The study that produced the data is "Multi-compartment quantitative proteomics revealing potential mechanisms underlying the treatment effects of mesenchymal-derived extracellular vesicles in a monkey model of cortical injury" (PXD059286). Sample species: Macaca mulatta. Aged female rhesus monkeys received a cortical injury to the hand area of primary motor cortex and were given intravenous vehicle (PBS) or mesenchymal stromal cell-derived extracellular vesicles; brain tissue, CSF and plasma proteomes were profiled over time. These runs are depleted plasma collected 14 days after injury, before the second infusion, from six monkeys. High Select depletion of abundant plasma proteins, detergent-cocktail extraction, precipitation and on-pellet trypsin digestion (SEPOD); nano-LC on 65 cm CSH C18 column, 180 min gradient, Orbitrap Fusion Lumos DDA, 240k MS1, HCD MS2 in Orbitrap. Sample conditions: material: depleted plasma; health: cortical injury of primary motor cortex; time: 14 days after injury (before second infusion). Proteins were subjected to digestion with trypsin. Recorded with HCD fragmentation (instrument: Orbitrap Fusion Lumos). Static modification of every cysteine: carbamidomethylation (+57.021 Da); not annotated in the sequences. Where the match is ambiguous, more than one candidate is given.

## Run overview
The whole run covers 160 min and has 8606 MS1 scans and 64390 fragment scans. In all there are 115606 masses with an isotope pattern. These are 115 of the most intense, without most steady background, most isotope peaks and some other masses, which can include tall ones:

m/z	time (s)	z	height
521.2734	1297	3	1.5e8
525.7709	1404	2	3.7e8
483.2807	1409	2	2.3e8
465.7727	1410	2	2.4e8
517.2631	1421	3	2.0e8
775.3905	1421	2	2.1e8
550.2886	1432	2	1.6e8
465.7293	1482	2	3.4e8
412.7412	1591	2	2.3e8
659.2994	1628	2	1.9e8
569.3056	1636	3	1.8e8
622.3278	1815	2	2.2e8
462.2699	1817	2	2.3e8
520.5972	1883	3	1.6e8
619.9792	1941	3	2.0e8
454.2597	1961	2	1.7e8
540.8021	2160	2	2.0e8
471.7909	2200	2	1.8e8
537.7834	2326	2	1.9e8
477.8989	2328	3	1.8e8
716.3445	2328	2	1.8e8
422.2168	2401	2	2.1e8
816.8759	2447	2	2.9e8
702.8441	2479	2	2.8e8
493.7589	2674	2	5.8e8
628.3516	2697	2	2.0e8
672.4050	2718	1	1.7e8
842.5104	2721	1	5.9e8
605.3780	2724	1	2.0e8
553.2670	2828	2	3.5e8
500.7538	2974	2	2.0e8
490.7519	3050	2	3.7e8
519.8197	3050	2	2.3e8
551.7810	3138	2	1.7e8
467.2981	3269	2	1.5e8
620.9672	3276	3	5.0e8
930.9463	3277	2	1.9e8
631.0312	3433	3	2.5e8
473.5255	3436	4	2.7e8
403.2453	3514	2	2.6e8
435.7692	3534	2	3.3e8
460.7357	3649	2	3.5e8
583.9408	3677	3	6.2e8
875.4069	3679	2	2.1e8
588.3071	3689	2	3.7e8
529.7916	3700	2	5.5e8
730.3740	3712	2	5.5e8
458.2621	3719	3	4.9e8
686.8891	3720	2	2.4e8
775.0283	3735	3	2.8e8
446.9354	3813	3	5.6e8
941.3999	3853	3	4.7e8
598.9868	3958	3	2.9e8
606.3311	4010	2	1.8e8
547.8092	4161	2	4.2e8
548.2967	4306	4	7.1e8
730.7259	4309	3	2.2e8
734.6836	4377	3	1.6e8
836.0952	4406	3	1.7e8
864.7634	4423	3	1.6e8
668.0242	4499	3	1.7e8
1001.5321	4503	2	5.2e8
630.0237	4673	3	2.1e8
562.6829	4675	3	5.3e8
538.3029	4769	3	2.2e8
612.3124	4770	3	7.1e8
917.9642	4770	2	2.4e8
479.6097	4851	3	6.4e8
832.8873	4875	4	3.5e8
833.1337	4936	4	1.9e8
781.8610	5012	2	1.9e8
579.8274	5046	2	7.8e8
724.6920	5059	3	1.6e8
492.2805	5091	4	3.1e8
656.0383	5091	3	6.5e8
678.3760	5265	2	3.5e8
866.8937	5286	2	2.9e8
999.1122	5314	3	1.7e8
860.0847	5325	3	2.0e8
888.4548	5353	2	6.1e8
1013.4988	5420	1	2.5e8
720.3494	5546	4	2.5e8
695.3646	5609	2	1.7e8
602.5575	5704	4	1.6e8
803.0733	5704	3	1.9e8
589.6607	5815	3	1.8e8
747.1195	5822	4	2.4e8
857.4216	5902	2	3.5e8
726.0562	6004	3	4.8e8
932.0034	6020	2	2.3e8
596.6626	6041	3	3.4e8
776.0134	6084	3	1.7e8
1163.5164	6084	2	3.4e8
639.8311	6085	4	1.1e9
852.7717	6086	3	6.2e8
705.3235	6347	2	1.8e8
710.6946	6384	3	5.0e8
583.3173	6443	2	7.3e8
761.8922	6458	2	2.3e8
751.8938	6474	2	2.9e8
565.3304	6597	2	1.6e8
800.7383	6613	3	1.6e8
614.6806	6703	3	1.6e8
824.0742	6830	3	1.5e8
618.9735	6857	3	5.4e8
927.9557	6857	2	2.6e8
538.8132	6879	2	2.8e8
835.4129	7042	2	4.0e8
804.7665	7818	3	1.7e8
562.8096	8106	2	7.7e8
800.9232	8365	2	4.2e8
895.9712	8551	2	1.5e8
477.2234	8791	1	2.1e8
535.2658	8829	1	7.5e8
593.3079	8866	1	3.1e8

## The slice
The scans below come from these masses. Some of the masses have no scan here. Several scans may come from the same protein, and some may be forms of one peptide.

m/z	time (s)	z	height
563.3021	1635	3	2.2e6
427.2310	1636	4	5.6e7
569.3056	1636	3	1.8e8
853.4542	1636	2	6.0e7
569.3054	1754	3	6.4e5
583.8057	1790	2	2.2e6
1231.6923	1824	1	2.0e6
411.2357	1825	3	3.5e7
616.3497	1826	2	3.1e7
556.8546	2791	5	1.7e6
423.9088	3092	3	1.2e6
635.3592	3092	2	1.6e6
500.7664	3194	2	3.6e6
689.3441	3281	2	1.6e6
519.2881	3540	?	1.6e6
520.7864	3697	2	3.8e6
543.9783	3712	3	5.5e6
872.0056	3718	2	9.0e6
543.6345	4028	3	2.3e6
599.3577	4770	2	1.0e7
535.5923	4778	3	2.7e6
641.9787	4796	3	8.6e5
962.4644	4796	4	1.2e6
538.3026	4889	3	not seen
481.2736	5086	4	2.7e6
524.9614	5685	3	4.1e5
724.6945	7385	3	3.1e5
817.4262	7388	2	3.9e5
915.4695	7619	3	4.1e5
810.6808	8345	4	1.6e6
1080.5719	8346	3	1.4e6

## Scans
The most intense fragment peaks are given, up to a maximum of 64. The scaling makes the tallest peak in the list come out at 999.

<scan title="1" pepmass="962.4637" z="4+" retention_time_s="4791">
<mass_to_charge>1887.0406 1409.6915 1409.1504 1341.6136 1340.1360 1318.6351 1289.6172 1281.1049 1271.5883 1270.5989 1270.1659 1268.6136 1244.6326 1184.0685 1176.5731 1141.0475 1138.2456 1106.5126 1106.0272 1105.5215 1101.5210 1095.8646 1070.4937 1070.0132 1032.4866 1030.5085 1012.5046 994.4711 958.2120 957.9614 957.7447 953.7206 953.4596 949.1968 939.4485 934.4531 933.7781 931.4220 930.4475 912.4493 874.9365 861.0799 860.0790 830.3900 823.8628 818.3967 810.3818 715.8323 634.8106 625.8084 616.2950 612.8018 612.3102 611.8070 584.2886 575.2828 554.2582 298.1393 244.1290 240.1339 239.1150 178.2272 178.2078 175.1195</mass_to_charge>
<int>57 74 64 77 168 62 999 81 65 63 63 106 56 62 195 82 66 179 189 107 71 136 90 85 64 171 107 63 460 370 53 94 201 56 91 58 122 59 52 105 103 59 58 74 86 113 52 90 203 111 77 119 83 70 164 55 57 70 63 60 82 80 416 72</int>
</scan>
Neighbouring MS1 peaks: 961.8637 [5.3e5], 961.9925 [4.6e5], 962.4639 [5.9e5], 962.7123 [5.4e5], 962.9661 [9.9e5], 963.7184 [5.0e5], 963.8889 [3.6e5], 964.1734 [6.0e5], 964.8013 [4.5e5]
Best hit: EGETKAVDTVHTPEAAANFELTFVGPQHAGSYRCR with an M+1 precursor
Confidence: 90%
Not ruled out: nothing close
From: Alpha-1-B glycoprotein (A1BG, F7FJQ0)
Assignments:
  1289.6172 y23(2+)
  958.2120 prec-17(4+) iso1
  957.9614 prec-17(4+)
  634.8106 b12(2+)
  1176.5731 y21(2+)
  1106.0272 b21(2+)
  1030.5085 b10
  1340.1360 y24(2+)
  584.2886 b11(2+)
  818.3967 y14(2+)
  625.8084 b12-18(2+)
  1012.5046 b10-18
  1105.5215 y19(2+)
  1268.6136 b12
  874.9365 y15(2+)
  939.4485 y16(2+)
  1070.0132 y18(2+)
  1141.0475 y20(2+)
  239.1150 HT internal
  1281.1049 y23-17(2+)
  616.2950 b6
  830.3900 b8
  175.1195 y1
  298.1393 PEA internal
  1271.5883 y11-17
  1270.5989 y11-18
  931.4220 b9
  860.0790 y23(3+)
  554.2582 PEAAAN internal
  575.2828 b11-18(2+)
  810.3818 b16-17(2+)
  930.4475 y16-18(2+)

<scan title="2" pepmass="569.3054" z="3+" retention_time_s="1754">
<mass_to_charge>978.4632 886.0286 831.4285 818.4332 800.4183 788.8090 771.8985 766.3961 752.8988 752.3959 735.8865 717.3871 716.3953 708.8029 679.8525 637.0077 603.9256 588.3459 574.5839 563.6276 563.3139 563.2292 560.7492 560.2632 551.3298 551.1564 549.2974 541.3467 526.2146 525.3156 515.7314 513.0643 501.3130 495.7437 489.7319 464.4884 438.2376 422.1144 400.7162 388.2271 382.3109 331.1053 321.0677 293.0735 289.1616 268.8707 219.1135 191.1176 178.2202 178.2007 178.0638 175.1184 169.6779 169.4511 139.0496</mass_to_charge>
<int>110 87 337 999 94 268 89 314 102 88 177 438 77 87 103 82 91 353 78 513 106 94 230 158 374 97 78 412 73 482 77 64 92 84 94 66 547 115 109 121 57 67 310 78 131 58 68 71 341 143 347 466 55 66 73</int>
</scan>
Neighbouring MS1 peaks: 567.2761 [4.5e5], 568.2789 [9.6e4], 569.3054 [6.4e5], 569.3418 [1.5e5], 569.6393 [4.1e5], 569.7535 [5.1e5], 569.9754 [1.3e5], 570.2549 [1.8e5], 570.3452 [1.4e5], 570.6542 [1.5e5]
Best hit: FALVREDGGGHRVHR
Confidence: 90%
Not ruled out: nothing close
From: Alpha-1-B glycoprotein (A1BG, F7FJQ0)
Assignments:
  818.4332 y7
  438.2376 y8(2+)
  563.6276 prec-17(3+)
  175.1184 y1
  831.4285 b7
  766.3961 b14(2+)
  735.8865 y13-17(2+)
  560.2632 y10(2+)
  495.7437 y9(2+)
  716.3953 b6
  191.1176 a2
  219.1135 b2
Likely co-fragmented peptide: CCTESLVNR (2+, m/z 569.75): y2 289.1616, b2 321.0677, y3 388.2271, b3 422.1144, y4 501.3130, b4 551.1564, y6 717.3871, y8 978.4632

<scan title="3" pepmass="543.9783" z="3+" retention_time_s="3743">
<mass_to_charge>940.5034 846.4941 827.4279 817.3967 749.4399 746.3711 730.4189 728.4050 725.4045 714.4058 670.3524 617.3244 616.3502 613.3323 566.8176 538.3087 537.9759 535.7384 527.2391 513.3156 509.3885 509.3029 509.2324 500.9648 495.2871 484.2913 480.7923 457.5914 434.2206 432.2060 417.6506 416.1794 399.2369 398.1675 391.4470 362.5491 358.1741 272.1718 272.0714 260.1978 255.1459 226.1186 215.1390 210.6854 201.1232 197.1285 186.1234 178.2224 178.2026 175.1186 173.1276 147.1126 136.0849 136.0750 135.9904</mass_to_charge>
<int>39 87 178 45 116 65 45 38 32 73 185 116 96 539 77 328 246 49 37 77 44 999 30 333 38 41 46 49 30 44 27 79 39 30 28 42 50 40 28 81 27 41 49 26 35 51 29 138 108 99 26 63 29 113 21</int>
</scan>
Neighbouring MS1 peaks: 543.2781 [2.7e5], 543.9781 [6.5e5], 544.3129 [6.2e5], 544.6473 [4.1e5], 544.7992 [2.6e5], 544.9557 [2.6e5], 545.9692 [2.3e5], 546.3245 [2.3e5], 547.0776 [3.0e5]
Best hit: ELRVDGPPPRPQLR
Confidence: 90%
Not ruled out: nothing close
From: Alpha-1-B glycoprotein (A1BG, F7FJQ0)
Assignments:
  509.3029 y9(2+)
  613.3323 b5
  500.9648 y13(3+)
  538.3087 prec-17(3+)
  537.9759 prec-18(3+)
  670.3524 b6
  749.4399 y6-17
  175.1186 y1
  616.3502 y11(2+)
  846.4941 y7-17
  566.8176 y10(2+)
  513.3156 y4
  215.1390 a2
  480.7923 y8(2+)
  226.1186 PQ internal
  484.2913 LRVD internal
  399.2369 b3
  728.4050 b13(2+)

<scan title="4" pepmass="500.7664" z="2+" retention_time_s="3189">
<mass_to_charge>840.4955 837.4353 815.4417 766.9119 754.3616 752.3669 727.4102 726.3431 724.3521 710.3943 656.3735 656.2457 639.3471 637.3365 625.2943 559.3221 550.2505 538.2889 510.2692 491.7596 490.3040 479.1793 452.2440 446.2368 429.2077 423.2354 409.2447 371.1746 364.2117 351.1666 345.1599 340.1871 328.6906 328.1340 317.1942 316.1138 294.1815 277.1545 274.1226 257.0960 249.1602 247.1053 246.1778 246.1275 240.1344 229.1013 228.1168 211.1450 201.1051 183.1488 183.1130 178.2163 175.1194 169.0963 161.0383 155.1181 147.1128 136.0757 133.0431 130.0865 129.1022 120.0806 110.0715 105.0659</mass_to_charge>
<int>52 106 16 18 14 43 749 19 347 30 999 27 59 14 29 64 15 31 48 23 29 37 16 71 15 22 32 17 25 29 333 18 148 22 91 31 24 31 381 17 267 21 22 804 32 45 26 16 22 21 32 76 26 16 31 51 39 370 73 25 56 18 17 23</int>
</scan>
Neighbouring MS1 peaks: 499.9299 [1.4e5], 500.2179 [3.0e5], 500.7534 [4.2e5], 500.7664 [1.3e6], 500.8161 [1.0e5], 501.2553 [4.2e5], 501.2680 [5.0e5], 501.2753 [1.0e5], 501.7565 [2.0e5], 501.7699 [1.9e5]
Best hit: CLAPLEGAR[Methyl]
Confidence: 35%
Not ruled out: CLAPLE[Methyl]GAR 25%
From: Alpha-1-B glycoprotein (A1BG, F7FJQ0), if the peptide is right
Assignments (first sequence):
  656.3735 y6
  246.1275 a2
  727.4102 y7
  274.1226 b2
  345.1599 b3
  328.6906 y6(2+)
  317.1942 y3
  133.0431 a1
  446.2368 y4
  559.3221 y5
  639.3471 y6-17
  840.4955 y8
  364.2117 y7(2+)
  491.7596 prec-18(2+)
  183.1488 PL-28 internal
  340.1871 PLE internal
  211.1450 PL internal
  169.0963 AP internal
  429.2077 y4-17

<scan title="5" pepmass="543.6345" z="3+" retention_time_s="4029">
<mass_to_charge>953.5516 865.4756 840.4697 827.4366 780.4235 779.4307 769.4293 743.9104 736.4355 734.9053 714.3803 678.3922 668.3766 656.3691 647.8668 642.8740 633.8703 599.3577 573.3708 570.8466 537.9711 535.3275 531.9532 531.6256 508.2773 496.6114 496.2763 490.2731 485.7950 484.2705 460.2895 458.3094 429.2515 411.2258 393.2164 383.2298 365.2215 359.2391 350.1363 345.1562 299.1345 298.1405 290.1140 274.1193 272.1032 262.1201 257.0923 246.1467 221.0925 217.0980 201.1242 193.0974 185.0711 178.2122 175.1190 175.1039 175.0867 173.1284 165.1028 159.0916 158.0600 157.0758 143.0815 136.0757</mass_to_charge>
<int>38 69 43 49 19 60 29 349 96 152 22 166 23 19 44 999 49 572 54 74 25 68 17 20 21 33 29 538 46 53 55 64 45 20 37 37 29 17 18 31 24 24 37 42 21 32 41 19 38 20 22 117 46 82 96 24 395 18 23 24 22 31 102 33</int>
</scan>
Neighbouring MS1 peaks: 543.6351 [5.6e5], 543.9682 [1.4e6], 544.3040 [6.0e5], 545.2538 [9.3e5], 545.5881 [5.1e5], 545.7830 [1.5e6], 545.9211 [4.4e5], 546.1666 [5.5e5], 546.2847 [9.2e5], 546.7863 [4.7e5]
Best hit: AAW[Oxidation]SGAVLAGRDAVLR
Confidence: 90%
Not ruled out: nothing close
From: Alpha-1-B glycoprotein (A1BG, F7FJQ0)
Assignments:
  642.8740 y13(2+)
  599.3577 y12(2+)
  743.9104 y14(2+)
  734.9053 y14-18(2+)
  143.0815 b2
  175.1190 y1
  570.8466 y11(2+)
  535.3275 y10(2+)
  458.3094 y4
  779.4307 y15(2+)
  633.8703 y13-18(2+)
  485.7950 y9(2+)
  429.2515 y8(2+)
  840.4697 y8-17
  274.1193 AW[Oxidation] internal
  953.5516 y9-17
  290.1140 W[Oxidation]S internal
  496.6114 y14(3+) iso1
  262.1201 W[Oxidation]S-28 internal
  345.1562 b3
  365.2215 y6(2+)
  496.2763 y14(3+)
  769.4293 y7-17
  159.0916 immonium W
  272.1032 W[Oxidation]S-18 internal

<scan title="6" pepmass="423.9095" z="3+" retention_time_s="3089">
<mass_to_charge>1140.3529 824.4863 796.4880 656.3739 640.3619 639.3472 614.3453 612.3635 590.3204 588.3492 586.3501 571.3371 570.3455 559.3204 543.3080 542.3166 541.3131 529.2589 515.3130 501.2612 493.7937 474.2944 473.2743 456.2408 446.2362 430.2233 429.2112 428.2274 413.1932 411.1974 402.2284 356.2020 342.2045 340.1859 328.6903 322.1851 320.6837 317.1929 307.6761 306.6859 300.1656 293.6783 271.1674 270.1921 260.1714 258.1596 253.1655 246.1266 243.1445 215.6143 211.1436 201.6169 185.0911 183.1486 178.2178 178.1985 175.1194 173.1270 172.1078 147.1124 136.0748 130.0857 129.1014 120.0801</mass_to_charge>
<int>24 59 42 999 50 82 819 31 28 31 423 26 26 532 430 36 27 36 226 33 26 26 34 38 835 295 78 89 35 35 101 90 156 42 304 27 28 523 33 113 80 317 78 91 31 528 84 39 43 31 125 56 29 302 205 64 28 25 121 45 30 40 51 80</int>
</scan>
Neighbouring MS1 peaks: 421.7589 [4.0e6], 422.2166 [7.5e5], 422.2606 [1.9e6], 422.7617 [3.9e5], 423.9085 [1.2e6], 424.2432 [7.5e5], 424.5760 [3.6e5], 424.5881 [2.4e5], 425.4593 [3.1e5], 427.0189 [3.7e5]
Best hit: LRCLAPLEGAR[Methyl]
Confidence: 85%
Not ruled out: nothing close
From: Alpha-1-B glycoprotein (A1BG, F7FJQ0)
Assignments:
  656.3739 y6
  446.2362 y4
  614.3453 b5
  559.3204 y5
  317.1929 y3
  543.3080 b4
  586.3501 a5
  328.6903 y6(2+)
  183.1486 PL-28 internal
  430.2233 b3
  515.3130 a4
  211.1436 PL internal
  172.1078 y1-17
  402.2284 a3
  270.1921 b2
  356.2020 b6(2+)
  428.2274 y4-18
  253.1655 b2-17
  639.3472 y6-17
  300.1656 y3-17
  429.2112 y4-17
  824.4863 b7
  243.1445 y2-17
  796.4880 a7
  340.1859 PLE internal
  413.1932 b3-17
  307.6761 b5(2+)
  501.2612 RCLA internal
  215.6143 b3(2+)
  260.1714 y2
  541.3131 y5-18

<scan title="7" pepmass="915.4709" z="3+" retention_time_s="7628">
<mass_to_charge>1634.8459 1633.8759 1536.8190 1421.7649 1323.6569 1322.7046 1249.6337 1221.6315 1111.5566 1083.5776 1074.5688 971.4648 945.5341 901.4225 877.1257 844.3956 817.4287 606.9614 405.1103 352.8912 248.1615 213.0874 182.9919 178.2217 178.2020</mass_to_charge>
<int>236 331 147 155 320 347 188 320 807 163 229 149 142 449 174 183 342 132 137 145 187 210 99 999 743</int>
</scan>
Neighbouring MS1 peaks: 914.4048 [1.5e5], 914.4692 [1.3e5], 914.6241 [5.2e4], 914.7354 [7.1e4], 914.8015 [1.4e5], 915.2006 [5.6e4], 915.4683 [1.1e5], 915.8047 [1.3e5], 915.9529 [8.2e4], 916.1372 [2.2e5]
Best hit: DAVLRCEGPIPDVTFELLREGETK
Confidence: 90%
Not ruled out: nothing close
From: Alpha-1-B glycoprotein (A1BG, F7FJQ0)
Assignments:
  1111.5566 b10
  901.4225 b8
  1322.7046 y11
  817.4287 y14(2+)
  1633.8759 y14
  1323.6569 b12
  1221.6315 y10
  1074.5688 y9
  213.0874 PD internal
  248.1615 y2
  844.3956 b7
  877.1257 y23(3+)
  1421.7649 y12
  1536.8190 y13
  945.5341 y8

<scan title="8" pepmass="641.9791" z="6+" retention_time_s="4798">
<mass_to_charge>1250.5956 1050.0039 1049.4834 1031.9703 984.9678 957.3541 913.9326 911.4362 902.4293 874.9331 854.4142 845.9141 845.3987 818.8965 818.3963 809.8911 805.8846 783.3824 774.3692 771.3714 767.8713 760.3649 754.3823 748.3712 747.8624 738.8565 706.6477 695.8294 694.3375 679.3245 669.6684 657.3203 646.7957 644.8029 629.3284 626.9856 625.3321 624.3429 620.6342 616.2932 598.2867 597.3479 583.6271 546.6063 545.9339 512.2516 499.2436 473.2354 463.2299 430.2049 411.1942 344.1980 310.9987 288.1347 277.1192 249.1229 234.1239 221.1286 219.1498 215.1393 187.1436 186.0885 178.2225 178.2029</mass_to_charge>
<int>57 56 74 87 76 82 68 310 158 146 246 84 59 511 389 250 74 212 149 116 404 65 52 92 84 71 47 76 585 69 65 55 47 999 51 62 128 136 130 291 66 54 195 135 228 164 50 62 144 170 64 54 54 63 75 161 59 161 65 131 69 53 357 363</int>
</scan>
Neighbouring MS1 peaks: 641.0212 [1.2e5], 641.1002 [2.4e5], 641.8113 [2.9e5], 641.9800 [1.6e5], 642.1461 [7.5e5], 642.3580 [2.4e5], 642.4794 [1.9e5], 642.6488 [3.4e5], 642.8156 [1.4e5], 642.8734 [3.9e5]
Best hit: EGETKAVDTVHTPEAAANFELTFVGPQHAGSYRCR with an M+1 precursor
Confidence: 90%
Not ruled out: nothing close
From: Alpha-1-B glycoprotein (A1BG, F7FJQ0)
Assignments:
  644.8029 y11(2+)
  694.3375 y12(2+)
  818.8965 b16(2+)
  767.8713 y13(2+)
  818.3963 y14(2+)
  911.4362 b18(2+)
  616.2932 b6
  809.8911 b16-18(2+)
  854.4142 b17(2+)
  545.9339 y14(3+)
  783.3824 b15(2+)
  583.6271 y15(3+)
  430.2049 y11(3+)
  512.2516 y13(3+)
  249.1229 TF internal
  221.1286 TF-28 internal
  902.4293 b18-18(2+)
  774.3692 b15-18(2+)
  874.9331 y15(2+)
  463.2299 y12(3+)
  215.1393 LT internal
  771.3714 b22(3+)
  747.8624 b14(2+)
  845.9141 b17-17(2+)
  984.9678 b19(2+)
  277.1192 FE internal
  1049.4834 b20(2+)
  738.8565 b14-18(2+)
  187.1436 LT-28 internal
  598.2867 b6-18
  411.1942 y10(3+)
  845.3987 b17-18(2+)
  1250.5956 b12-18
  186.0885 AN internal

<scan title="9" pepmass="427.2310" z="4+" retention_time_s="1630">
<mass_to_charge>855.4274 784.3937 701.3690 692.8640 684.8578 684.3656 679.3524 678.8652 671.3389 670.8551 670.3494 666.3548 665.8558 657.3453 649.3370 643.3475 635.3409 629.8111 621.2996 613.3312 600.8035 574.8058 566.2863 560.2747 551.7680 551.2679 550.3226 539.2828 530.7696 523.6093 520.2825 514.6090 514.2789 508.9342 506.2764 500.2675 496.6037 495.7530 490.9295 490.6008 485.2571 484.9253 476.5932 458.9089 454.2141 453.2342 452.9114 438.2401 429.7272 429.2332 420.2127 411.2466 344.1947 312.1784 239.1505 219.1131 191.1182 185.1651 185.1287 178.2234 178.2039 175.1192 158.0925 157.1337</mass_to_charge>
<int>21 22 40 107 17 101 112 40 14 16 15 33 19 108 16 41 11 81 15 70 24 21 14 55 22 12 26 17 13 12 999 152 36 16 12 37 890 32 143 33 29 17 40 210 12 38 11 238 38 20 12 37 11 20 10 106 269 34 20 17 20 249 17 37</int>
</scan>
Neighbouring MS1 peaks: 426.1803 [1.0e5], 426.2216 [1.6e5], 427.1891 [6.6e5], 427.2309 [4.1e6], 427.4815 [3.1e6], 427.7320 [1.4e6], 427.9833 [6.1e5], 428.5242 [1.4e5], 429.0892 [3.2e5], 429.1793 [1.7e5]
Same neutral mass as scan 2, at another charge, but 2 min earlier. Shared peaks include scan 2's b2, y1, y8(2+), y9(2+) and y10(2+).
Best hit: FALVREDGGGHRVHR
Confidence: 99%
Not ruled out: nothing close
From: Alpha-1-B glycoprotein (A1BG, F7FJQ0)
Assignments:
  520.2825 y14(3+)
  496.6037 y13(3+)
  191.1182 a2
  175.1192 y1
  438.2401 y8(2+)
  458.9089 y12(3+)
  679.3524 y12-17(2+)
  219.1131 b2
  629.8111 y11-17(2+)
  560.2747 y10(2+)
  429.7272 y8-17(2+)
  157.1337 AL-28 internal
  411.2466 y3
  495.7530 y9(2+)
  550.3226 y4-17
  185.1287 AL internal
  312.1784 y2
  158.0925 y1-17
  551.2679 y10-18(2+)
  344.1947 y5-17(2+)

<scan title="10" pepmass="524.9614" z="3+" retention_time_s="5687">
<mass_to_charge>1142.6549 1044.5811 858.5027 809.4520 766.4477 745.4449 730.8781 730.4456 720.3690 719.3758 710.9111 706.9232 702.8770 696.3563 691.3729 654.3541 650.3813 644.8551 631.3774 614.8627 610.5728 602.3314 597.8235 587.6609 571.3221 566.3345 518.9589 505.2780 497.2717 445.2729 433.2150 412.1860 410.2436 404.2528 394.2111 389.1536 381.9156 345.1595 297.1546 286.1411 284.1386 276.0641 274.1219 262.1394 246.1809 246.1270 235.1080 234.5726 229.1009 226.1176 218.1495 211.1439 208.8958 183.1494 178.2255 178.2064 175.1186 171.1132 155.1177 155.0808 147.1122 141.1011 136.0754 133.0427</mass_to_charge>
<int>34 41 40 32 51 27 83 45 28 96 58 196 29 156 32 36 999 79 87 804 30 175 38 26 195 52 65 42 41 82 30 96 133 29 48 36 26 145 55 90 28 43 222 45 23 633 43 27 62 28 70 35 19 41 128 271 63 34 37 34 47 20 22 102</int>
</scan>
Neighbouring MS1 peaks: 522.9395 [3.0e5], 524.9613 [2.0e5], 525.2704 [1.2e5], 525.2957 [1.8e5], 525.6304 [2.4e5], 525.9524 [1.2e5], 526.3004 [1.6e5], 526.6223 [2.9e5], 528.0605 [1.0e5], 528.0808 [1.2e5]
Best hit: CLAPLEGARFALVR
Confidence: 90%
Not ruled out: nothing close
From: Alpha-1-B glycoprotein (A1BG, F7FJQ0)
Assignments:
  650.3813 y12(2+)
  614.8627 y11(2+)
  246.1270 a2
  274.1219 b2
  706.9232 y13(2+)
  345.1595 b3
  410.2436 y11(3+)
  133.0427 a1
  445.2729 y8(2+)
  518.9589 prec-18(3+)
  175.1186 y1
  566.3345 y10(2+)
  183.1494 PL-28 internal
  211.1439 PL internal
  691.3729 b13-17(2+)
Likely co-fragmented peptide: LGDFPWQVGIKDAK (3+, m/z 525.28): y1 147.1122, b2 171.1132, y2 218.1495, b3 286.1411, y6 631.3774, y7 730.4456, y8 858.5027, y9 1044.5811

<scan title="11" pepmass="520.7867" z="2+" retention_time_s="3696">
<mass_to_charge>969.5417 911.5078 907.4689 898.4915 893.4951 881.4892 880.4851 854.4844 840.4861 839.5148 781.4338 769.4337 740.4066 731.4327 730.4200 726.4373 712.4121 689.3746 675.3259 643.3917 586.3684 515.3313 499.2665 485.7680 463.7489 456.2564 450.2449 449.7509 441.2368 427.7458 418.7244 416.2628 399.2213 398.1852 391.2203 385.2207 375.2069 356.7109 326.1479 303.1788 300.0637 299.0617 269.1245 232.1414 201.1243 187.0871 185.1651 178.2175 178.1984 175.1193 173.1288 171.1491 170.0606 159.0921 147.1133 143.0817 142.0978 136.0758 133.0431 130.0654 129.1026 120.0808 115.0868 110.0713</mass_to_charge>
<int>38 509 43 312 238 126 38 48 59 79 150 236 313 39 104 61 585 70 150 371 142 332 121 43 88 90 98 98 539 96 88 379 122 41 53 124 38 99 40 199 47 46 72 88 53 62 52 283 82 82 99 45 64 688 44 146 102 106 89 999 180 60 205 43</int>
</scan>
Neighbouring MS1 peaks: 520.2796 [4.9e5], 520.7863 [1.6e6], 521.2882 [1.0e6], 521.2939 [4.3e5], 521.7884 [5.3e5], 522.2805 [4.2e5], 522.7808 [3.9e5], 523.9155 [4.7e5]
Against scan 5, the neutral mass is about 588.32 Da lighter. Recurring here: that scan's b2 and y1. Shifted by that mass, divided by the ion's charge: scan 5's y14(2+) to 449.7509 (y9(2+) here).
Best hit: AAWS[Dehydrated]GAVLAGR
Confidence: 90%
Not ruled out: nothing close
From: Alpha-1-B glycoprotein (A1BG, F7FJQ0)
Assignments:
  159.0921 immonium W
  712.4121 y8
  441.2368 y9-17(2+)
  416.2628 y4
  643.3917 y7
  515.3313 y5
  898.4915 y9
  115.0868 a2
  303.1788 y3
  143.0817 b2
  586.3684 y6
  356.7109 y8(2+)
  449.7509 y9(2+)
  232.1414 y2
  175.1193 y1
  398.1852 b4
  880.4851 y9-18

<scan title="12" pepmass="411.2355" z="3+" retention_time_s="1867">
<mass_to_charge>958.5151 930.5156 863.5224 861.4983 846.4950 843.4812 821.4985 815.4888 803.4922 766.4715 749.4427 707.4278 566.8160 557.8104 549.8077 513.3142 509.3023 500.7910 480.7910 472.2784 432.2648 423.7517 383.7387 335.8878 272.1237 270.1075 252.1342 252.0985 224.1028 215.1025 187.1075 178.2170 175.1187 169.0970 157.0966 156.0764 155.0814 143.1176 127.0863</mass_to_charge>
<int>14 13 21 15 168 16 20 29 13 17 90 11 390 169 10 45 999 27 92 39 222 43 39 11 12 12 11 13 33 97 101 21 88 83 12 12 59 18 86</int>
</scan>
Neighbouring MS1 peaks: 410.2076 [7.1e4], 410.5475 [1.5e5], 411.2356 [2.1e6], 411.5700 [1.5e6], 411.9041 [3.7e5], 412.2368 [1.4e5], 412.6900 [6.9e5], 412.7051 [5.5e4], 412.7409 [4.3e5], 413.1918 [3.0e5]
Against scan 3, the neutral mass is about 398.23 Da lighter. Shared peaks include scan 3's y1, y4, y8(2+), y9(2+) and y10(2+). Shifted by that mass: that scan's b5 to 215.1025 (b2 here), b6 to 272.1237 (b3 here).
Best hit: VDGPPPRPQLR
Confidence: 99%
Not ruled out: nothing close
From: Alpha-1-B glycoprotein (A1BG, F7FJQ0)
Assignments:
  509.3023 y9(2+)
  566.8160 y10(2+)
  432.2648 y7(2+)
  557.8104 y10-18(2+)
  846.4950 y7-17
  187.1075 a2
  215.1025 b2
  480.7910 y8(2+)
  749.4427 y6-17
  175.1187 y1
  127.0863 GP-28 internal
  155.0814 GP internal
  513.3142 y4
  423.7517 y7-17(2+)
  383.7387 y6(2+)
  472.2784 y8-17(2+)
  500.7910 y9-17(2+)
  863.5224 y7
  766.4715 y6
  270.1075 DGP internal
  272.1237 b3
  252.1342 GPP internal

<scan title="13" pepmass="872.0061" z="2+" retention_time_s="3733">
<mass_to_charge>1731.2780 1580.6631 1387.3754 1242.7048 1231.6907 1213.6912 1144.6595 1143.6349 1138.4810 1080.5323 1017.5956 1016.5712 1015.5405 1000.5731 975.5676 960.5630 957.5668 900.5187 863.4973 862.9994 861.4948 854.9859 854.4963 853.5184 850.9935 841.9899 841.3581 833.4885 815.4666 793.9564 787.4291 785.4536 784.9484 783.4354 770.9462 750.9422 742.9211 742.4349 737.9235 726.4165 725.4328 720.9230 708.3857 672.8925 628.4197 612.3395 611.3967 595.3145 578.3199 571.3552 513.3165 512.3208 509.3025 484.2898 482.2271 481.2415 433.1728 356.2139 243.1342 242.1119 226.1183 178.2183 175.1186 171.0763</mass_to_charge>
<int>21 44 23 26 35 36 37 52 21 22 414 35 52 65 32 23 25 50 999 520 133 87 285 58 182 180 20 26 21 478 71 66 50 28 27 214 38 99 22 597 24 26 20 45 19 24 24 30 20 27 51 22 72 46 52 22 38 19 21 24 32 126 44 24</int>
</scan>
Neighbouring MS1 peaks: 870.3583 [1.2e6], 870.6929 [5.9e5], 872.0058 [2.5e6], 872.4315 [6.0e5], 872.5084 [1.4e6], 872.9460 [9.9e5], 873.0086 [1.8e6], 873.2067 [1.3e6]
Against scan 3, the neutral mass is about 113.08 Da heavier. The peaks in common include that scan's y1, y4 and y9(2+). Shifted by that mass, divided by the ion's charge: that scan's b3 to 512.3208 (b4 here), b5 to 726.4165 (b6 here), b6 to 783.4354 (b7 here), b13(2+) to 784.9484 (b14(2+) here).
Best hit: LELRVDGPPPRPQLR
Confidence: 99%
Not ruled out: nothing close
From: Alpha-1-B glycoprotein (A1BG, F7FJQ0)
Assignments:
  863.4973 prec-17(2+)
  726.4165 b6
  862.9994 prec-18(2+)
  1017.5956 y9
  750.9422 y13(2+)
  742.4349 y13-17(2+)
  509.3025 y9(2+)
  785.4536 b14(2+) iso1
  1000.5731 y9-17
  513.3165 y4
  784.9484 b14(2+)
  484.2898 LRVD internal
  175.1186 y1
  1231.6907 y11
  226.1183 PQ internal
  783.4354 b7
  960.5630 y8
  512.3208 b4
  815.4666 y14(2+)
  243.1342 b2
  356.2139 b3

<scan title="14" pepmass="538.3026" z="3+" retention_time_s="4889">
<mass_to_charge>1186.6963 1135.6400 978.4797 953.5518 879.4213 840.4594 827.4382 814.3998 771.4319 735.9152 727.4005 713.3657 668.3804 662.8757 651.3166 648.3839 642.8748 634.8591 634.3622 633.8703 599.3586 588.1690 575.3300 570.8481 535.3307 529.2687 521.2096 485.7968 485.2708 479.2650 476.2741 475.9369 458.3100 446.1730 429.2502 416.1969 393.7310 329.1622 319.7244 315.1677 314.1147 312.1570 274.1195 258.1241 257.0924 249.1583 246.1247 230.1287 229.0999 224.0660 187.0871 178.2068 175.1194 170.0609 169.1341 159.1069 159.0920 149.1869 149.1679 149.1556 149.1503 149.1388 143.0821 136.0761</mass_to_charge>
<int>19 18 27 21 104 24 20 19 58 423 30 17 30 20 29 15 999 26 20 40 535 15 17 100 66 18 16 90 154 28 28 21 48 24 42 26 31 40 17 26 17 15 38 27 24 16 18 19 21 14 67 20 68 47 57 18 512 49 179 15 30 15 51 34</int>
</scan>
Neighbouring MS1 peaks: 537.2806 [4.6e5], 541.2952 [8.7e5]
Compared with scan 5, the neutral mass is about 16.00 Da lighter. Shared peaks include scan 5's y1, y4, y8(2+), y9(2+), y10(2+), y11(2+), y12(2+) and y13(2+). Moved by the same mass, divided by the ion's charge: that scan's b3 to 329.1622, y14(2+) to 735.9152, y15(2+) to 771.4319.
Best hit: AAWSGAVLAGRDAVLR
Confidence: 99%
Not ruled out: nothing close
From: Alpha-1-B glycoprotein (A1BG, F7FJQ0)
Assignments:
  642.8748 y13(2+)
  599.3586 y12(2+)
  159.0920 immonium W
  735.9152 y14(2+)
  570.8481 y11(2+)
  485.7968 y9(2+)
  175.1194 y1
  535.3307 y10(2+)
  771.4319 y15(2+)
  143.0821 b2
  458.3100 y4
  429.2502 y8(2+)
  633.8703 y13-18(2+)
  329.1622 b3
  274.1195 WS internal
  393.7310 y7(2+)
  727.4005 y14-17(2+)
  258.1241 AW internal
  416.1969 b4
  634.8591 y13-17(2+) iso1
  315.1677 SGAV internal
  953.5518 y9-17
  634.3622 y13-17(2+)
  827.4382 b9
  230.1287 AW-28 internal
  246.1247 WS-28 internal

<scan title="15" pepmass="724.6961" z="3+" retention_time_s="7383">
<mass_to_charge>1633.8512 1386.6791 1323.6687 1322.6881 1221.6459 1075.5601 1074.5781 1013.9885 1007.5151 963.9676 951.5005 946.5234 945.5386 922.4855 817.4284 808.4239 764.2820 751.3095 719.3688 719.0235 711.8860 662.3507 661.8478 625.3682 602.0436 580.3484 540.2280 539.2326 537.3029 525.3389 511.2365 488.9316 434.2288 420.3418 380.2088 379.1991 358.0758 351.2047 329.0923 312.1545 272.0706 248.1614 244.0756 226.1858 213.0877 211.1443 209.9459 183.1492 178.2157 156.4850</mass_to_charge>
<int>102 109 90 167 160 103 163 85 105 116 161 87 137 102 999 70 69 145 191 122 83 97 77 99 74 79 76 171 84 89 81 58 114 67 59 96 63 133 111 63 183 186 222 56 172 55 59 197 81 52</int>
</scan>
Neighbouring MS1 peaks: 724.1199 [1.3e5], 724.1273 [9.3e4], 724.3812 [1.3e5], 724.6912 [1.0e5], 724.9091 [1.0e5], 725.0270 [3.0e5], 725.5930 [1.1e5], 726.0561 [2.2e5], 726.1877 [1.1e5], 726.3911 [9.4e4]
Relative to scan 7, this peptide measures about 572.32 Da lighter. Recurring here: that scan's y2, y8, y9, y10, y11, y14 and y14(2+). Shifted by that mass: that scan's b7 to 272.0706 (b2 here), b8 to 329.0923 (b3 here), b10 to 539.2326 (b5 here).
Best hit: CE[Dehydrated]GPIPDVTFELLREGETK
Confidence: 90%
Not ruled out: nothing close
From: Alpha-1-B glycoprotein (A1BG, F7FJQ0)
Assignments:
  817.4284 y14(2+)
  244.0756 a2
  183.1492 PI-28 internal
  719.3688 y6
  248.1614 y2
  272.0706 b2
  213.0877 PD internal
  539.2326 b5
  1322.6881 y11
  1074.5781 y9
  1221.6459 y10
  751.3095 b7
  945.5386 y8
  719.0235 prec-17(3+)
  434.2288 y4
  329.0923 b3
  922.4855 y16(2+)
  1633.8512 y14
  662.3507 y11(2+) iso1
  379.1991 E[Dehydrated]GPI internal
  511.2365 a5
  661.8478 y11(2+)
  808.4239 y14-18(2+)
  312.1545 PDV internal
  211.1443 PI internal

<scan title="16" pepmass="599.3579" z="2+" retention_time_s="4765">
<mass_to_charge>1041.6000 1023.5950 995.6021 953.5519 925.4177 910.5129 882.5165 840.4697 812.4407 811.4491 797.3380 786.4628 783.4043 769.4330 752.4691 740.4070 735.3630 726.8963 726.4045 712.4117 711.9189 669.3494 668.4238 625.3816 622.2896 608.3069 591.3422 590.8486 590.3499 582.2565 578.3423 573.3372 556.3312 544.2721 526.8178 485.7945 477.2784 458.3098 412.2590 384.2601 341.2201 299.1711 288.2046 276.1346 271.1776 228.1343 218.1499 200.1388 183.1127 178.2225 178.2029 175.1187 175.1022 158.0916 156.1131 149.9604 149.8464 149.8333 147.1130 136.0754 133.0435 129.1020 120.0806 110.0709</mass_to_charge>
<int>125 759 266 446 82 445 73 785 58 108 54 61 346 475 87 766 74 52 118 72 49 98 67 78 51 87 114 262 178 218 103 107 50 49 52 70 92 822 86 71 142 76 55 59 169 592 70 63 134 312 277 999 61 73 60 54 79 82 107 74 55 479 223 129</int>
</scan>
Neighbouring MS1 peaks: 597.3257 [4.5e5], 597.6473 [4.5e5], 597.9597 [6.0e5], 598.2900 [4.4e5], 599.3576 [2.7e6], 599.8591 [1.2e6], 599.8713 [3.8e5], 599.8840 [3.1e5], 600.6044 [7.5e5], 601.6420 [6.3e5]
Relative to scan 14, the neutral mass is about 415.18 Da lighter. Shared peaks include that scan's y1, y4 and y9(2+). Shifted by that mass: scan 14's b9 to 412.2590 (b5 here).
Best hit: GAVLAGRDAVLR
Confidence: 99%
Not ruled out: nothing close
From: Alpha-1-B glycoprotein (A1BG, F7FJQ0)
Assignments:
  175.1187 y1
  458.3098 y4
  840.4697 y8-17
  740.4070 b8
  1023.5950 b11
  228.1343 b3
  769.4330 y7-17
  953.5519 y9-17
  910.5129 b10
  995.6021 a11
  590.8486 prec-17(2+)
  590.3499 prec-18(2+)
  271.1776 y2-17
  341.2201 b4
  811.4491 b9
  573.3372 y5
  477.2784 y9-17(2+)
  412.2590 b5
  625.3816 b7
  158.0916 y1-17
  882.5165 a10
  712.4117 y6-17
  384.2601 a5
  485.7945 y9(2+)
  200.1388 a3
  786.4628 y7
  288.2046 y2
  526.8178 y10-17(2+)

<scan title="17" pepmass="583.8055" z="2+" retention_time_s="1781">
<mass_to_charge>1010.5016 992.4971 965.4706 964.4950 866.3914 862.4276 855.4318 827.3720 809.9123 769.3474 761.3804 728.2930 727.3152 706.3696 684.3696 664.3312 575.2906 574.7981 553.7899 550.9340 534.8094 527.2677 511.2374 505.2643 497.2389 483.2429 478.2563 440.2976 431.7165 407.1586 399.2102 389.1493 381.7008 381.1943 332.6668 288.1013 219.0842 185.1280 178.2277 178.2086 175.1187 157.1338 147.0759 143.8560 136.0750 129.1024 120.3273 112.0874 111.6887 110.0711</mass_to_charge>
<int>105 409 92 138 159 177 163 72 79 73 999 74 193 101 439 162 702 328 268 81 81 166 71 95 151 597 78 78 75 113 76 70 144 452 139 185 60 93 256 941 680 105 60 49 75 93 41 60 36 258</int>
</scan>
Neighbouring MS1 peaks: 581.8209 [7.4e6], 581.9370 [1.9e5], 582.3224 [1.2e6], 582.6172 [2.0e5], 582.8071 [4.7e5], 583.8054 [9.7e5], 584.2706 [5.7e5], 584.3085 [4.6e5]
Best hit: ALVREDGGGHR
Confidence: 99%
Not ruled out: nothing close
From: Alpha-1-B glycoprotein (A1BG, F7FJQ0)
Assignments:
  575.2906 prec-17(2+)
  175.1187 y1
  483.2429 y5
  684.3696 b6
  992.4971 b10
  574.7981 prec-18(2+)
  110.0711 immonium H
  727.3152 y7
  855.4318 b9
  866.3914 y8-17
  964.4950 a10
  157.1338 a2
  185.1280 b2
  440.2976 b4
  112.0874 immonium R-17

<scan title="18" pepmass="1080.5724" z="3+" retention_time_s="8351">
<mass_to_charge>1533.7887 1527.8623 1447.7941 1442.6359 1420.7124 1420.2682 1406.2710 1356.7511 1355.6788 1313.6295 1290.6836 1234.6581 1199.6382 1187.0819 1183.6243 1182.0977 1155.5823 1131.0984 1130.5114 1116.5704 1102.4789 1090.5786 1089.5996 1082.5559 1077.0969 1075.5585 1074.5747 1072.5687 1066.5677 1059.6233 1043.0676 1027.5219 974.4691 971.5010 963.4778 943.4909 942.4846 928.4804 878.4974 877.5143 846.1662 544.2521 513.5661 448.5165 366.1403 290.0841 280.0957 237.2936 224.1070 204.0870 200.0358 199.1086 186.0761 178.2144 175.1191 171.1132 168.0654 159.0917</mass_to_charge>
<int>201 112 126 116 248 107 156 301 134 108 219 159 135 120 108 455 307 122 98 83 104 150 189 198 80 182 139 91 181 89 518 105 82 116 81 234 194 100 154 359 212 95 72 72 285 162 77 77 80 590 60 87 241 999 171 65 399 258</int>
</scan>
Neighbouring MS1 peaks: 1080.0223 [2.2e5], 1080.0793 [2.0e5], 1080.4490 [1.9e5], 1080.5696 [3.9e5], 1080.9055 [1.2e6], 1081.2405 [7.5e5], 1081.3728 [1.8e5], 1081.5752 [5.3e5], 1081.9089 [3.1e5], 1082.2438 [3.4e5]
Best hit: AAWSGAVLAGRDAVLRCEGPIPDVTFELLR
Confidence: 60%
Not ruled out: nothing close
From: Alpha-1-B glycoprotein (A1BG, F7FJQ0), if the peptide is right
Assignments:
  1043.0676 y18(2+)
  1182.0977 b23(2+)
  877.5143 y7
  1155.5823 b12
  1356.7511 y12
  159.0917 immonium W
  1290.6836 y23-17(2+)
  942.4846 b18(2+)
  1089.5996 y9
  175.1191 y1
  1074.5747 prec-18(3+)
  1355.6788 b26(2+)
  544.2521 b6
  1072.5687 y9-17

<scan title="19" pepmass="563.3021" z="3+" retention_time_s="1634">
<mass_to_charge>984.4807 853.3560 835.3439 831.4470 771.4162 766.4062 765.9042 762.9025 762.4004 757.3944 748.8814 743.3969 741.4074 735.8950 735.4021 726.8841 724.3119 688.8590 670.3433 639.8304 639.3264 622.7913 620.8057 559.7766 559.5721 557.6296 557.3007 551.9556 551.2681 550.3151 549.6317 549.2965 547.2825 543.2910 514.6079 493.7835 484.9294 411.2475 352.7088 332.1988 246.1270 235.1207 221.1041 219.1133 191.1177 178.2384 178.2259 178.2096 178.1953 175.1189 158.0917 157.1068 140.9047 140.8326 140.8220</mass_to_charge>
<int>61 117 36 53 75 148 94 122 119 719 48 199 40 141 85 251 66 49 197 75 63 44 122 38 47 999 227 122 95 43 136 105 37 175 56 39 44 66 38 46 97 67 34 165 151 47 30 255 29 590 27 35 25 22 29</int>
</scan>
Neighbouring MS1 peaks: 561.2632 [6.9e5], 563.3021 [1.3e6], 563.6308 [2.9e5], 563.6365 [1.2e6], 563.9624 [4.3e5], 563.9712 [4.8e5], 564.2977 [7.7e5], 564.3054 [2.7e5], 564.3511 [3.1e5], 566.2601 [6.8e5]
Compared with scan 2, this peptide measures about 18.01 Da lighter. Shared peaks include scan 2's b2 and y1. Moved by the same mass, divided by the ion's charge: scan 2's b14(2+) to 757.3944, y10(2+) to 551.2681.
Best hit: FALVRED[Dehydrated]GGGHRVHR
Confidence: 60%
Not ruled out: FALVRE[Dehydrated]DGGGHRVHR 20%
From: Alpha-1-B glycoprotein (A1BG, F7FJQ0), if the peptide is right
Assignments (first sequence):
  557.6296 prec-17(3+)
  757.3944 b14(2+)
  175.1189 y1
  726.8841 y13-17(2+)
  557.3007 prec-18(3+)
  670.3433 y12-17(2+)
  219.1133 b2
  191.1177 a2
  762.9025 y14-17(2+) iso1
  620.8057 y11-17(2+)
  762.4004 y14-17(2+)
  551.2681 y10(2+)
  735.4021 y13(2+)
  639.8304 b12(2+) iso1
  411.2475 y3
  639.3264 b12(2+)
  984.4807 b10
  688.8590 b13(2+)
  748.8814 b14-17(2+)
  332.1988 b3
  550.3151 y4-17
  352.7088 y5(2+)
  158.0917 y1-17

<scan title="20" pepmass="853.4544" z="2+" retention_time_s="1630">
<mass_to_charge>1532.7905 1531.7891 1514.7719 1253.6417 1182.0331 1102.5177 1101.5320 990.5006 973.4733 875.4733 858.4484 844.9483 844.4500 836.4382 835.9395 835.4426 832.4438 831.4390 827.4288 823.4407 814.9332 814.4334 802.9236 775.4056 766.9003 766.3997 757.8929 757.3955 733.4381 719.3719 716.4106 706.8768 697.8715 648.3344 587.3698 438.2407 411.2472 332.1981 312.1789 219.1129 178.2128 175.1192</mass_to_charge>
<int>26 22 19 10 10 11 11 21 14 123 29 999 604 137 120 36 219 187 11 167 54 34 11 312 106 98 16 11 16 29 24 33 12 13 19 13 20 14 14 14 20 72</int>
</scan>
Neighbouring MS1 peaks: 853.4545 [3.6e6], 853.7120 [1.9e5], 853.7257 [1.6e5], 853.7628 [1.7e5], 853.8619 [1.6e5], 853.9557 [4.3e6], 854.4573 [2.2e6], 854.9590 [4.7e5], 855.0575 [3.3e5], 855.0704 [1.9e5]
Same neutral mass as scan 2, in a different charge state, but 2 min earlier. Shared peaks include scan 2's b2, b6, b7, b14(2+), y1 and y8(2+).
Best hit: FALVREDGGGHRVHR
Confidence: 99%
Not ruled out: nothing close
From: Alpha-1-B glycoprotein (A1BG, F7FJQ0)
Assignments:
  844.9483 prec-17(2+)
  844.4500 prec-18(2+)
  831.4390 b7
  875.4733 y8
  766.9003 b14(2+) iso1
  766.3997 b14(2+)
  175.1192 y1
  858.4484 y8-17
  1532.7905 b14 iso1
  716.4106 b6
  1531.7891 b14
  990.5006 y9
  411.2472 y3
  587.3698 b5
  1514.7719 b14-17
  757.8929 b14-17(2+)
  312.1789 y2
  219.1129 b2
  973.4733 y9-17
  332.1981 b3
  648.3344 b12(2+)
  438.2407 y8(2+)
  697.8715 b13(2+)
  1102.5177 y10-17
  1101.5320 y10-18
  757.3955 b14-18(2+)

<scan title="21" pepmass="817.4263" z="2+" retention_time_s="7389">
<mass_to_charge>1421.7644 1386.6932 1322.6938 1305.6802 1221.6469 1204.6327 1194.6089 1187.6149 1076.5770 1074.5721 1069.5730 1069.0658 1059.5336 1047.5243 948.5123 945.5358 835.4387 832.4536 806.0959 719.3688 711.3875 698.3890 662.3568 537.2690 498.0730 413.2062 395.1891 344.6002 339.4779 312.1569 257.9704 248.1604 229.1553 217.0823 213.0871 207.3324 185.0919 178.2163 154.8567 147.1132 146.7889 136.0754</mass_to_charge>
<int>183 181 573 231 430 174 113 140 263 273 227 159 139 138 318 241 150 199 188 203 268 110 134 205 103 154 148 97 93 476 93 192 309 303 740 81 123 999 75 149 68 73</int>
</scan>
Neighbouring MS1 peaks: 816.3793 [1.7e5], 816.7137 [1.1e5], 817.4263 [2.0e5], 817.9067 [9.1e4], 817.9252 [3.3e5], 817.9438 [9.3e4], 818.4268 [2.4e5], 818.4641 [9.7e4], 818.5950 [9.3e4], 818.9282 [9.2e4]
Compared with scan 7, this peptide measures about 1110.55 Da lighter. Recurring here: that scan's y2, y8, y9, y10, y11 and y12.
Best hit: PDVTFELLREGETK
Confidence: 99%
Not ruled out: nothing close
From: Alpha-1-B glycoprotein (A1BG, F7FJQ0)
Assignments:
  213.0871 b2
  1322.6938 y11
  312.1569 b3
  1221.6469 y10
  1074.5721 y9
  711.3875 y12(2+)
  945.5358 y8
  1305.6802 y11-17
  719.3688 y6
  832.4536 y7
  248.1604 y2
  1421.7644 y12
  1386.6932 b12
  1204.6327 y10-17
  413.2062 b4
  147.1132 y1
  395.1891 b4-18
  185.0919 a2

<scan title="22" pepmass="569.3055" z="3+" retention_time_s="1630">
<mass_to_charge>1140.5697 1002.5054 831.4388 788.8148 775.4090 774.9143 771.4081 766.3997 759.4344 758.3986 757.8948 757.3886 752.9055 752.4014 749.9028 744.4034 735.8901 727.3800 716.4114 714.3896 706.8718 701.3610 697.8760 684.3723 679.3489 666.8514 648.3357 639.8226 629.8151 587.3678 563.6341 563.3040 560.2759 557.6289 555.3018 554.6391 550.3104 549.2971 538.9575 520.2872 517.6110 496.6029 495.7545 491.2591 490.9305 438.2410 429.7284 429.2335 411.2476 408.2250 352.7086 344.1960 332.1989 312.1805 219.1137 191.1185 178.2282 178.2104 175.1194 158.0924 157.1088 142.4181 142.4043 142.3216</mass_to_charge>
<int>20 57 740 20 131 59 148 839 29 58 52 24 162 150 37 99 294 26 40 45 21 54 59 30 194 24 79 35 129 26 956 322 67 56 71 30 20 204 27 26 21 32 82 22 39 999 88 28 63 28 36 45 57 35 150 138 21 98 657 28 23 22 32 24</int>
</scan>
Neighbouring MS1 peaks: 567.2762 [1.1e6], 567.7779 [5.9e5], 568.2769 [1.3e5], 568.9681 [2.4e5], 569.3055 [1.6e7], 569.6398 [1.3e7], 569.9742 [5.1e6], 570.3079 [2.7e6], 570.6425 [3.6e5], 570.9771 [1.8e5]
Same neutral mass as scan 9, at another charge and at about the same time. The peaks in common include scan 9's y1, y2, y3, y8(2+), y9(2+), y10(2+), y13(3+) and y14(3+).
Best hit: FALVREDGGGHRVHR
Confidence: 99%
Not ruled out: nothing close
From: Alpha-1-B glycoprotein (A1BG, F7FJQ0)
Assignments:
  438.2410 y8(2+)
  563.6341 prec-17(3+)
  766.3997 b14(2+)
  831.4388 b7
  175.1194 y1
  563.3040 prec-18(3+)
  735.8901 y13-17(2+)
  679.3489 y12-17(2+)
  219.1137 b2
  771.4081 y14-17(2+)
  191.1185 a2
  629.8151 y11-17(2+)
  744.4034 y13(2+)
  429.7284 y8-17(2+)
  495.7545 y9(2+)
  648.3357 b12(2+)
  560.2759 y10(2+)
  411.2476 y3
  697.8760 b13(2+)
  332.1989 b3
  1002.5054 b10
  344.1960 y5-17(2+)
  716.4114 b6
  352.7086 y5(2+)
  639.8226 b12-17(2+)
  312.1805 y2
  496.6029 y13(3+)
  158.0924 y1-17
  587.3678 b5
  520.2872 y14(3+)
  757.3886 b14-18(2+)
  157.1088 y1-18

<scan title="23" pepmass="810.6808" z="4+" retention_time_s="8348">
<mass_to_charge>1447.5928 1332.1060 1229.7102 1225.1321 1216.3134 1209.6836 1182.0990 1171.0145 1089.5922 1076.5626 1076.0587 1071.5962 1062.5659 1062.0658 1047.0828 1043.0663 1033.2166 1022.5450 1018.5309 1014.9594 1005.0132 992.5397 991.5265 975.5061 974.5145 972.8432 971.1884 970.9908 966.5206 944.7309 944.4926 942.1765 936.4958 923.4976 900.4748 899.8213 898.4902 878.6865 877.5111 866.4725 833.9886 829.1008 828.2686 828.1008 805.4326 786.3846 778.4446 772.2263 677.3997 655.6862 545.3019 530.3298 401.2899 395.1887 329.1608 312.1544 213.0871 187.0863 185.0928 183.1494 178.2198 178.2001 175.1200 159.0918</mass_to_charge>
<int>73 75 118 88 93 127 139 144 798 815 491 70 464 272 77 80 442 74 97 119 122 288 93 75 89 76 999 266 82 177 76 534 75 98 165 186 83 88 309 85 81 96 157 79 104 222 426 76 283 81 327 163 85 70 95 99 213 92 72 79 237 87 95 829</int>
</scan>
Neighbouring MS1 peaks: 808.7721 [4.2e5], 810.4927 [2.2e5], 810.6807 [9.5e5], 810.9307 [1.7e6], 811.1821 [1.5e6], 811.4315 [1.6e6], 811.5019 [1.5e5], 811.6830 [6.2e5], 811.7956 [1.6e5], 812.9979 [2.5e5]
Best hit: AAWSGAVLAGRDAVLRCEGPIPDVTFELLR
Confidence: 90%
Not ruled out: nothing close
From: Alpha-1-B glycoprotein (A1BG, F7FJQ0)
Assignments:
  971.1884 y27(3+)
  159.0918 immonium W
  1076.5626 b21(2+) iso1
  1089.5922 y9
  942.1765 y26(3+)
  1076.0587 b21(2+)
  1033.2166 y28(3+)
  778.4446 y6
  545.3019 y9(2+)
  877.5111 y7
  992.5397 y8
  677.3997 y5
  970.9908 b19(2+)
  213.0871 PD internal
  530.3298 y4
  1182.0990 b23(2+)
  312.1544 PDV internal
  329.1608 b3
  175.1200 y1
  866.4725 y23(3+)
  401.2899 y3
  1043.0663 y18(2+)
  975.5061 y8-17
  1022.5450 b29(3+)
  185.0928 PD-28 internal
  1071.5962 y9-18

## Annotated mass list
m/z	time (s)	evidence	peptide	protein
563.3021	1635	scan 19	FALVRED[Dehydrated]GGGHRVHR (uncertain)	A1BG, if the peptide is right
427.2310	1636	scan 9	FALVREDGGGHRVHR	A1BG
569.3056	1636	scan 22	FALVREDGGGHRVHR	A1BG
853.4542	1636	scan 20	FALVREDGGGHRVHR	A1BG
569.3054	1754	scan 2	FALVREDGGGHRVHR	A1BG
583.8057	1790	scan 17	ALVREDGGGHR	A1BG
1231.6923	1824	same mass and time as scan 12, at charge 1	VDGPPPRPQLR	A1BG
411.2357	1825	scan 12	VDGPPPRPQLR	A1BG
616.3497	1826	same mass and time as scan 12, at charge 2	VDGPPPRPQLR	A1BG
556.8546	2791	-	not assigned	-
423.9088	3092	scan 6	LRCLAPLEGAR[Methyl]	A1BG
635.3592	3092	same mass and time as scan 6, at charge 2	LRCLAPLEGAR[Methyl]	A1BG
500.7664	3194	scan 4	CLAPLEGAR[Methyl] (only a guess)	A1BG, if the peptide is right
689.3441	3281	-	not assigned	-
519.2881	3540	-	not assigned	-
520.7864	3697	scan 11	AAWS[Dehydrated]GAVLAGR	A1BG
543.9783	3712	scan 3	ELRVDGPPPRPQLR	A1BG
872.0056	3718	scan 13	LELRVDGPPPRPQLR	A1BG
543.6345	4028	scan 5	AAW[Oxidation]SGAVLAGRDAVLR	A1BG
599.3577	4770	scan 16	GAVLAGRDAVLR	A1BG
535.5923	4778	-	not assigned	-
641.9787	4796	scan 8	EGETKAVDTVHTPEAAANFELTFVGPQHAGSYRCR with an M+1 precursor	A1BG
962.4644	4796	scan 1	EGETKAVDTVHTPEAAANFELTFVGPQHAGSYRCR with an M+1 precursor	A1BG
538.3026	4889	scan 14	AAWSGAVLAGRDAVLR	A1BG
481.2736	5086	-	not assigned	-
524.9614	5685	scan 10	CLAPLEGARFALVR	A1BG
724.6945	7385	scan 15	CE[Dehydrated]GPIPDVTFELLREGETK	A1BG
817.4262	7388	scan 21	PDVTFELLREGETK	A1BG
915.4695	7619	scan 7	DAVLRCEGPIPDVTFELLREGETK	A1BG
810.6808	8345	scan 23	AAWSGAVLAGRDAVLRCEGPIPDVTFELLR	A1BG
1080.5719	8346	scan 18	AAWSGAVLAGRDAVLRCEGPIPDVTFELLR (uncertain)	A1BG, if the peptide is right

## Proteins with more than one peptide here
- Scans 1, 2, 3, 5, 6, 7, 8, 9, 10, 11, 12, 13, 14, 15, 16, 17, 20, 21, 22 and 23: 15 peptides of Alpha-1-B glycoprotein (A1BG, F7FJQ0). These scans cover residues 376-401 and 445-524 of its 549 residues. Scans 4, 18 and 19 may belong here too.